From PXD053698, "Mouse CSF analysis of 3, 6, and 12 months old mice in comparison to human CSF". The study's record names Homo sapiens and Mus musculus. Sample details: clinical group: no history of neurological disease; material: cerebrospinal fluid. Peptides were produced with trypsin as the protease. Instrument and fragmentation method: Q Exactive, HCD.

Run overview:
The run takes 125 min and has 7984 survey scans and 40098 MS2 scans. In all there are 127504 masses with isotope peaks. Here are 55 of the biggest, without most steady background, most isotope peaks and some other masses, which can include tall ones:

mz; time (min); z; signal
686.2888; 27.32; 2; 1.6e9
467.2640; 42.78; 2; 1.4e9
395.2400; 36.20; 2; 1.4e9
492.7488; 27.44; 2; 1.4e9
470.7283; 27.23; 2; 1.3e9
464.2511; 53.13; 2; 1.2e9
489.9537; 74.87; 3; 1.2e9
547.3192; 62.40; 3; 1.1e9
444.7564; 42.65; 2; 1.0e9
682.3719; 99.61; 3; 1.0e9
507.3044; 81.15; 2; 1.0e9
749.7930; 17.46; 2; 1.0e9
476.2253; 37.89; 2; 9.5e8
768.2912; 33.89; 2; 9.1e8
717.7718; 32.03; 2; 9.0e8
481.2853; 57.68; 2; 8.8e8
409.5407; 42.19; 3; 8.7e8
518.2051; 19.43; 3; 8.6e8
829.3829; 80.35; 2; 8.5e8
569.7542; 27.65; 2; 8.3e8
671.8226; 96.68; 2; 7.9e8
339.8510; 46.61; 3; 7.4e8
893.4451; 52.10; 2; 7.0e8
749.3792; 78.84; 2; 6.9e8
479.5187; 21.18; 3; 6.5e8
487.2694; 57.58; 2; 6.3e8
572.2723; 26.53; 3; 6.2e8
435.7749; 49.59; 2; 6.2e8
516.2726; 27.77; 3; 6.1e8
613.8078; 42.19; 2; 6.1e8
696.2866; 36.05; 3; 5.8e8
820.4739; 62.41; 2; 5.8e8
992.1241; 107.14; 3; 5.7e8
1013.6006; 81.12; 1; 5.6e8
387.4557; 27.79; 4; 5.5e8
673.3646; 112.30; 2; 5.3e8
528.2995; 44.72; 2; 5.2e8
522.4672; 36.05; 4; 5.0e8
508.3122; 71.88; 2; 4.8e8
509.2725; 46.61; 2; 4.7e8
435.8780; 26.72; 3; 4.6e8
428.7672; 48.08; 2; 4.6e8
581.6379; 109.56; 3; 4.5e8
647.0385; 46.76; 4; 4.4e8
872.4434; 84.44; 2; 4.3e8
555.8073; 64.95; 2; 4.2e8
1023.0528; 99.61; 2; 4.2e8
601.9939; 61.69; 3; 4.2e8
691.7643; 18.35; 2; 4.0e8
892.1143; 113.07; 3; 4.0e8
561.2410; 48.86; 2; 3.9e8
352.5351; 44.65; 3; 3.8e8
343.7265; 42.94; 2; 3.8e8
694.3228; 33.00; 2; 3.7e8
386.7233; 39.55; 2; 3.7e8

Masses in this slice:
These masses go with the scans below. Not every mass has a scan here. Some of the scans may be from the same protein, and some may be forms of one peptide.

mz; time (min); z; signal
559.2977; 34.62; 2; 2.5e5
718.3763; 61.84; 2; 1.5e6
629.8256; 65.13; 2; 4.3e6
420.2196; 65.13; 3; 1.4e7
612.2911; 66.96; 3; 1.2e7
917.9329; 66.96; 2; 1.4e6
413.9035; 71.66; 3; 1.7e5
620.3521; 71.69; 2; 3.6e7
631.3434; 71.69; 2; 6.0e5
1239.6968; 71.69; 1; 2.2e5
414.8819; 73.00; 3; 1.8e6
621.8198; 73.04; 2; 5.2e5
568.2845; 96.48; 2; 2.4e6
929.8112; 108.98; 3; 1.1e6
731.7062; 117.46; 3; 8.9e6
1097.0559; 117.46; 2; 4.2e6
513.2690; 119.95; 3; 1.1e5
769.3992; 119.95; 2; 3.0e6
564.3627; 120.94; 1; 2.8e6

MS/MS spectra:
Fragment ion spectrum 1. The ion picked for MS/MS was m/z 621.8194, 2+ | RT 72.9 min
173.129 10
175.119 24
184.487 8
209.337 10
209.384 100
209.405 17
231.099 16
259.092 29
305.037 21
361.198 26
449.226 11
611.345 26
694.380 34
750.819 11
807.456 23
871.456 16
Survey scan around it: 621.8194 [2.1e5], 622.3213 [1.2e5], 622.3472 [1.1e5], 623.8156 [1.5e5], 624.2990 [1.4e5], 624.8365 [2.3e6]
Candidates:
1. EEILM[+15.9949]HLWR	good
2. EELLM[+15.9949]HLWR	speculative
Matched peaks (top candidate): 175.12 y_1, 231.10 a_2, 259.09 b_2, 361.20 y_2, 611.35 y_4, 694.38 y_5-CH4SO, 871.46 y_6

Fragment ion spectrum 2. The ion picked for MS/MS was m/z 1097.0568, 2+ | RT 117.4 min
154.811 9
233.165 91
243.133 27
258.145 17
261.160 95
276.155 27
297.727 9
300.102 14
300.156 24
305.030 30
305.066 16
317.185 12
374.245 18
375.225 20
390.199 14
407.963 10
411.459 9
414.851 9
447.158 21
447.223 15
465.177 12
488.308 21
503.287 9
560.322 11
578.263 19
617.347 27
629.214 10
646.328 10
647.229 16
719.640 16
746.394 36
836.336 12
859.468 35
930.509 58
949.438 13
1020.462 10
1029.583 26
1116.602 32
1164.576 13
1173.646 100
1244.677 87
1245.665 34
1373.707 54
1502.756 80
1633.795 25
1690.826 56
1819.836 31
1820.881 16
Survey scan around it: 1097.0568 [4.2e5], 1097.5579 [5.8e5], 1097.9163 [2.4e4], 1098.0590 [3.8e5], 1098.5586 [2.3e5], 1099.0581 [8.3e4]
Candidates:
1. FIIEGMEEAGSVALEELVEK	firm
Matched peaks: 233.17 a_2, 243.13 internal-IE, 258.15 y_2-H2O, 261.16 b_2, 276.16 y_2, 300.16 internal-IEG, 374.25 b_3, 375.23 y_3, 447.16 internal-EGME, 488.31 y_4, 503.29 b_4, 617.35 y_5, 746.39 y_6, 859.47 y_7, 930.51 y_8, 949.44 b_8, 1020.46 b_9, 1029.58 y_9, 1116.60 y_10, 1173.65 y_11, 1244.68 y_12, 1373.71 y_13, 1502.76 y_14, 1633.80 y_15, 1690.83 y_16, 1819.84 y_17

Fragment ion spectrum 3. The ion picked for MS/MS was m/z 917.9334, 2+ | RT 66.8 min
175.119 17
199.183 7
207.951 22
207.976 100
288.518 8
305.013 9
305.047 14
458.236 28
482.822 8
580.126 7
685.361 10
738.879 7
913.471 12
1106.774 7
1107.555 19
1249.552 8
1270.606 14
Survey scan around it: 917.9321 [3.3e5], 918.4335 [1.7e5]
Candidates:
1. GTVC[+57.0215]FYGHLDVQPADR	good
Matched peaks: 175.12 y_1, 458.24 y_4, 685.36 y_6, 913.47 y_8, 1107.56 y_10, 1249.55 b_11, 1270.61 y_11

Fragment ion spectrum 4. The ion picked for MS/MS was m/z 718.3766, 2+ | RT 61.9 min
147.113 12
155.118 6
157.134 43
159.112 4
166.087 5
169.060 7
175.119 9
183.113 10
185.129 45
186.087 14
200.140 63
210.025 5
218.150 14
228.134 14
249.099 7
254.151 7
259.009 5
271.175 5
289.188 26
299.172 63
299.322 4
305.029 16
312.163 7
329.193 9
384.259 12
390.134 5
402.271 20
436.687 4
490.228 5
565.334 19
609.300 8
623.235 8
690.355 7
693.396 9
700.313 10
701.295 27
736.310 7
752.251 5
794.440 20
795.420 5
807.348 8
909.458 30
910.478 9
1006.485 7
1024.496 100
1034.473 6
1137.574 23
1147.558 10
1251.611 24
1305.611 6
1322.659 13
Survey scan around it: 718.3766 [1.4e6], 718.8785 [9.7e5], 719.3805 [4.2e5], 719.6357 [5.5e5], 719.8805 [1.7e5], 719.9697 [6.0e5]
Candidates:
1. IANIDDTQYLAAK	firm
Matched peaks: 147.11 y_1, 157.13 a_2, 185.13 b_2, 186.09 internal-AN, 200.14 y_2-H2O, 218.15 y_2, 228.13 internal-NI, 271.18 a_3, 289.19 y_3, 299.17 b_3, 384.26 y_4-H2O, 402.27 y_4, 565.33 y_5, 693.40 y_6, 794.44 y_7, 909.46 y_8, 1006.49 y_9-H2O, 1024.50 y_9, 1034.47 b_9, 1137.57 y_10, 1147.56 b_10, 1251.61 y_11, 1322.66 y_12

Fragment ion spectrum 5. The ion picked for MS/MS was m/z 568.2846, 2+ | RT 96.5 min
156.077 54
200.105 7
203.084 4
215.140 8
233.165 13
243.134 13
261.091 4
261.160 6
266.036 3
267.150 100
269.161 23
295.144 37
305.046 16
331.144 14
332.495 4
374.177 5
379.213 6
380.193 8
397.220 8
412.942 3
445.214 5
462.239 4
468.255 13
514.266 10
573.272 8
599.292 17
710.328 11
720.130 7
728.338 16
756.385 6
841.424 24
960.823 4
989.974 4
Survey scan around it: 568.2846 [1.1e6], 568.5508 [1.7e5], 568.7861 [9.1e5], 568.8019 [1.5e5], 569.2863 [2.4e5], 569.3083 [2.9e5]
Candidates:
1. FFLEMAQLH	firm
Matched peaks: 156.08 y_1, 200.11 internal-AQ, 203.08 internal-MA, 215.14 internal-LE-CO, 233.17 internal-FL-CO, 243.13 internal-LE, 261.09 internal-EM, 261.16 internal-FL, 267.15 a_2, 269.16 y_2, 295.14 b_2, 331.14 internal-MAQ, 374.18 internal-LEM, 380.19 y_3-NH3, 397.22 y_3, 445.21 internal-LEMA, 468.26 y_4, 599.29 y_5, 710.33 y_6-H2O, 728.34 y_6, 841.42 y_7

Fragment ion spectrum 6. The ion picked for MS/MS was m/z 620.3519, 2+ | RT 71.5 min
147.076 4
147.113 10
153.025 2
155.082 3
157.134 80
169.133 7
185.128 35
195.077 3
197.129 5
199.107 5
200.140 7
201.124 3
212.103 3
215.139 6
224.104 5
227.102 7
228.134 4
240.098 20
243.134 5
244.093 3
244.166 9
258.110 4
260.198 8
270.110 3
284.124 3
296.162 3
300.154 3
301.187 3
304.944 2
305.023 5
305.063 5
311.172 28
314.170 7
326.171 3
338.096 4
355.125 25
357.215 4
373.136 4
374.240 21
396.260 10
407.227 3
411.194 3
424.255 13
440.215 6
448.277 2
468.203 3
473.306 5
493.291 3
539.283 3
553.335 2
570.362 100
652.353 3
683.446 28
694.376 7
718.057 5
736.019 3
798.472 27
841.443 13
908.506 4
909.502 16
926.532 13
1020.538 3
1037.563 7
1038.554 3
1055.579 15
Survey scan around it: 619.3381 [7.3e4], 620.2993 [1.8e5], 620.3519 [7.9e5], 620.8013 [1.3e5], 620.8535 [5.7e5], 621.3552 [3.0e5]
Candidates:
1. ALEQDLPVNIK	firm
Matched peaks: 147.11 y_1, 157.13 a_2, 169.13 internal-PV-CO, 185.13 b_2, 197.13 internal-PV, 200.14 internal-NI-CO, 215.14 internal-LE-CO, 228.13 internal-NI, 240.10 internal-EQ-H2O, 243.13 internal-LE, 244.09 internal-QD, 258.11 internal-EQ, 260.20 y_2, 296.16 b_3-H2O, 311.17 internal-PVN, 314.17 b_3, 326.17 internal-DLP, 355.13 internal-EQD-H2O, 357.22 y_3-NH3, 373.14 internal-EQD, 374.24 y_3, 424.26 internal-LPVN, 473.31 y_4, 553.34 y_5-NH3, 570.36 y_5, 683.45 y_6, 798.47 y_7, 909.50 y_8-NH3, 926.53 y_8, 1037.56 y_9-H2O, 1038.55 y_9-NH3, 1055.58 y_9

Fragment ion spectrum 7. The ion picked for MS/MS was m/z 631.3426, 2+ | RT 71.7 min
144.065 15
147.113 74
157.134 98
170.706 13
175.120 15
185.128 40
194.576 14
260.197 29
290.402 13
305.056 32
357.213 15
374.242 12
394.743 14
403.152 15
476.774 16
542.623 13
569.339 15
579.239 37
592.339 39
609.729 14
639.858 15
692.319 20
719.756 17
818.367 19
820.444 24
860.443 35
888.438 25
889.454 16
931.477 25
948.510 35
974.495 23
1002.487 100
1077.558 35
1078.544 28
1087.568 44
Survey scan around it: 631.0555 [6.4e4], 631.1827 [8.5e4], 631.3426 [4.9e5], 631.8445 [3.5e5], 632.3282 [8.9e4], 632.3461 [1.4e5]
Relative to scan 6, the neutral mass is about 21.98 Da heavier. The peaks in common include that scan's b_2, y_1, y_2 and y_3. Moved by the same mass: that scan's y_7 to 820.44, y_8 to 948.51, y_9 to 1077.56.
Candidates:
1. ALEQDLPVNIK and a sodium ion in place of a proton (+21.982 Da), position not fixed by the fragments	good
Matched peaks: 147.11 y_1, 157.13 a_2, 185.13 b_2, 260.20 y_2, 357.21 y_3-NH3, 374.24 y_3, 579.24 b_5, 692.32 b_6, 820.44 y_7, 888.44 b_8, 931.48 y_8-NH3, 948.51 y_8, 974.50 a_9, 1002.49 b_9, 1077.56 y_9

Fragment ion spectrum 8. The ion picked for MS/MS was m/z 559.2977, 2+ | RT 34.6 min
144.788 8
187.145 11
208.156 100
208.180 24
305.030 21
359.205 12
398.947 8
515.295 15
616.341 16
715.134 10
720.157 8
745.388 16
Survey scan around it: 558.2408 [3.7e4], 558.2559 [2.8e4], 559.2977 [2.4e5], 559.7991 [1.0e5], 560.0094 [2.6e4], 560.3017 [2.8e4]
Candidates:
1. ATSLETGVPSR	good
Matched peaks: 359.21 y_3, 515.30 y_5, 616.34 y_6, 745.39 y_7

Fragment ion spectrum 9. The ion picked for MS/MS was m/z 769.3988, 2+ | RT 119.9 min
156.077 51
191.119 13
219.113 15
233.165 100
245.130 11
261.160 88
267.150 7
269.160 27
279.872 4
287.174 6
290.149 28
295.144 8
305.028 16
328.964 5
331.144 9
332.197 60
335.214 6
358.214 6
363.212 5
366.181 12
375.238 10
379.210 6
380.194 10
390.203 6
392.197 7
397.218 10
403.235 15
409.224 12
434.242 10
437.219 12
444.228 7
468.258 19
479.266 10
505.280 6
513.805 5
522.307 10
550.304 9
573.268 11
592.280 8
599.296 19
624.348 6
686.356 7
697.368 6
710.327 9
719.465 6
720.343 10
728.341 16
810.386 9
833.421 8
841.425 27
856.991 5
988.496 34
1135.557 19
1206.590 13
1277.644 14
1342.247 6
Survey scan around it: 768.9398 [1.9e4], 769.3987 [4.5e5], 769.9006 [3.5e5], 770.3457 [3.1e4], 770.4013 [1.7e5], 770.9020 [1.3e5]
Relative to scan 5, this peptide measures about 402.23 Da heavier. Recurring here: that scan's y_1, y_2, y_3, y_4, y_5, y_6 and y_7. Shifted by that mass: scan 5's b_2 to 697.37 (b_6 here).
Candidates:
1. LFAAFFLEMAQLH	firm
Matched peaks: 156.08 y_1, 191.12 internal-FA-CO, 219.11 internal-FA, 233.17 a_2, 261.16 b_2, 267.15 internal-FF-CO, 269.16 y_2, 290.15 internal-FAA, 295.14 internal-FF, 331.14 internal-MAQ, 332.20 b_3, 366.18 internal-AFF, 375.24 a_4, 379.21 y_3-H2O, 380.19 y_3-NH3, 390.20 internal-FLE, 397.22 y_3, 403.24 b_4, 437.22 internal-FAAF, 444.23 internal-MAQL, 468.26 y_4, 479.27 internal-AFFL, 522.31 a_5, 550.30 b_5, 599.30 y_5, 697.37 b_6, 710.33 y_6-H2O, 728.34 y_6, 841.43 y_7, 988.50 y_8, 1135.56 y_9, 1206.59 y_10, 1277.64 y_11

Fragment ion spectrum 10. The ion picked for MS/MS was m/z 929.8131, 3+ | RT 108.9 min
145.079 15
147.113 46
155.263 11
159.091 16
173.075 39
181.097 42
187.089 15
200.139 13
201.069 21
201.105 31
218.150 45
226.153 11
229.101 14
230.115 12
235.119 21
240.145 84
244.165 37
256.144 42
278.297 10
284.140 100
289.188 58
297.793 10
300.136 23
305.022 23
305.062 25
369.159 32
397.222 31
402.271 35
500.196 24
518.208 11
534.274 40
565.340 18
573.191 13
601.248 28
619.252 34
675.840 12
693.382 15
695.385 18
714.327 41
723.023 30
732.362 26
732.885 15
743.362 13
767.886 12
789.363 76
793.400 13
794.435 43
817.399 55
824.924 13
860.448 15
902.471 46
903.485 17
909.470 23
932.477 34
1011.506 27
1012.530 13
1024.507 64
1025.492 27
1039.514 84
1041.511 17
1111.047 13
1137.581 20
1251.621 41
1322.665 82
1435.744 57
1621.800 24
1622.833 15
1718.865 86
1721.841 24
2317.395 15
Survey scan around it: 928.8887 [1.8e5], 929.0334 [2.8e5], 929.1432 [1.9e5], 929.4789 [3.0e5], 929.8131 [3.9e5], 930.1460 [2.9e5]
Relative to scan 4, the neutral mass is about 1351.68 Da heavier. The peaks in common include that scan's y_5, y_6, y_7, y_8, y_9, y_10, y_11 and y_12.
Candidates:
1. MVVSMTLGLHPWIANIDDTQYLAAK	firm
Matched peaks: 147.11 y_1, 159.09 immonium W, 200.14 y_2-H2O, 218.15 y_2, 289.19 y_3, 397.22 internal-PWI, 402.27 y_4, 565.34 y_5, 693.38 y_6, 695.39 internal-PWIANI, 794.44 y_7, 817.40 b_15-NH3^2, 909.47 y_8, 932.48 b_9, 1024.51 y_9, 1039.51 b_19-NH3^2, 1137.58 y_10, 1251.62 y_11, 1322.67 y_12, 1435.74 y_13, 1621.80 y_14, 1718.87 y_15

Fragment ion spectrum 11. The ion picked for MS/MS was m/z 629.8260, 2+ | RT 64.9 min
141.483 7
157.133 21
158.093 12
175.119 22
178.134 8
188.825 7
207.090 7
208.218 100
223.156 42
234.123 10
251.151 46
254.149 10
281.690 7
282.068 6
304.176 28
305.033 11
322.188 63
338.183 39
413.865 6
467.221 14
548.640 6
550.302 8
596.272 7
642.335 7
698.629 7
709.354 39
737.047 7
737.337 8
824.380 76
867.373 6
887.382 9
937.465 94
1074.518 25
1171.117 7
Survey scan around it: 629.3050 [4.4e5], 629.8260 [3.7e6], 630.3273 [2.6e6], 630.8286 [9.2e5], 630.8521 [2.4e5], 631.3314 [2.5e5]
Candidates:
1. AIHLDLEEYR	firm
Matched peaks: 157.13 a_2, 158.09 y_1-NH3, 175.12 y_1, 223.16 internal-IH-CO, 251.15 internal-IH, 304.18 b_3-H2O, 322.19 b_3, 338.18 y_2, 467.22 y_3, 550.30 b_5, 596.27 y_4, 709.35 y_5, 824.38 y_6, 937.47 y_7, 1074.52 y_8

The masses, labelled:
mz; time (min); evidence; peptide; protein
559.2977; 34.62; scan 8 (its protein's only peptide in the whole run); ATSLETGVPSR; scFv 6H8 (rests on one peptide)
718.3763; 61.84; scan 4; IANIDDTQYLAAK; CNDP1
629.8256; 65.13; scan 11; AIHLDLEEYR; CNDP1
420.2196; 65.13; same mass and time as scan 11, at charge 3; AIHLDLEEYR; CNDP1
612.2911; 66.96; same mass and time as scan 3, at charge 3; GTVC[+57.0215]FYGHLDVQPADR; CNDP1
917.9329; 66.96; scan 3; GTVC[+57.0215]FYGHLDVQPADR; CNDP1
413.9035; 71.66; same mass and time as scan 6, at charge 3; ALEQDLPVNIK; CNDP1
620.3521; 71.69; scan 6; ALEQDLPVNIK; CNDP1
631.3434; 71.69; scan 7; ALEQDLPVNIK and a sodium ion in place of a proton (+21.982 Da), position not fixed by the fragments; CNDP1
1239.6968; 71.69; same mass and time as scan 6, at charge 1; ALEQDLPVNIK; CNDP1
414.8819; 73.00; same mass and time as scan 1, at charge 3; EEILM[+15.9949]HLWR; CNDP1
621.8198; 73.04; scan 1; EEILM[+15.9949]HLWR; CNDP1
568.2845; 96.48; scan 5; FFLEMAQLH; CNDP1
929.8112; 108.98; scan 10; MVVSMTLGLHPWIANIDDTQYLAAK; CNDP1
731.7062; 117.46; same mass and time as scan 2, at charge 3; FIIEGMEEAGSVALEELVEK; CNDP1
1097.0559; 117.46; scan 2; FIIEGMEEAGSVALEELVEK; CNDP1
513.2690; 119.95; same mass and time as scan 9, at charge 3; LFAAFFLEMAQLH; CNDP1
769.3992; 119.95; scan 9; LFAAFFLEMAQLH; CNDP1
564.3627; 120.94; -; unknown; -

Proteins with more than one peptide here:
- Scans 1, 2, 3, 4, 5, 6, 7, 9, 10 and 11: 9 peptides of Beta-Ala-His dipeptidase (CNDP1, Q96KN2). These scans cover residues 125-140, 182-212, 312-321, 335-343, 407-431 and 495-507 of its 507 residues.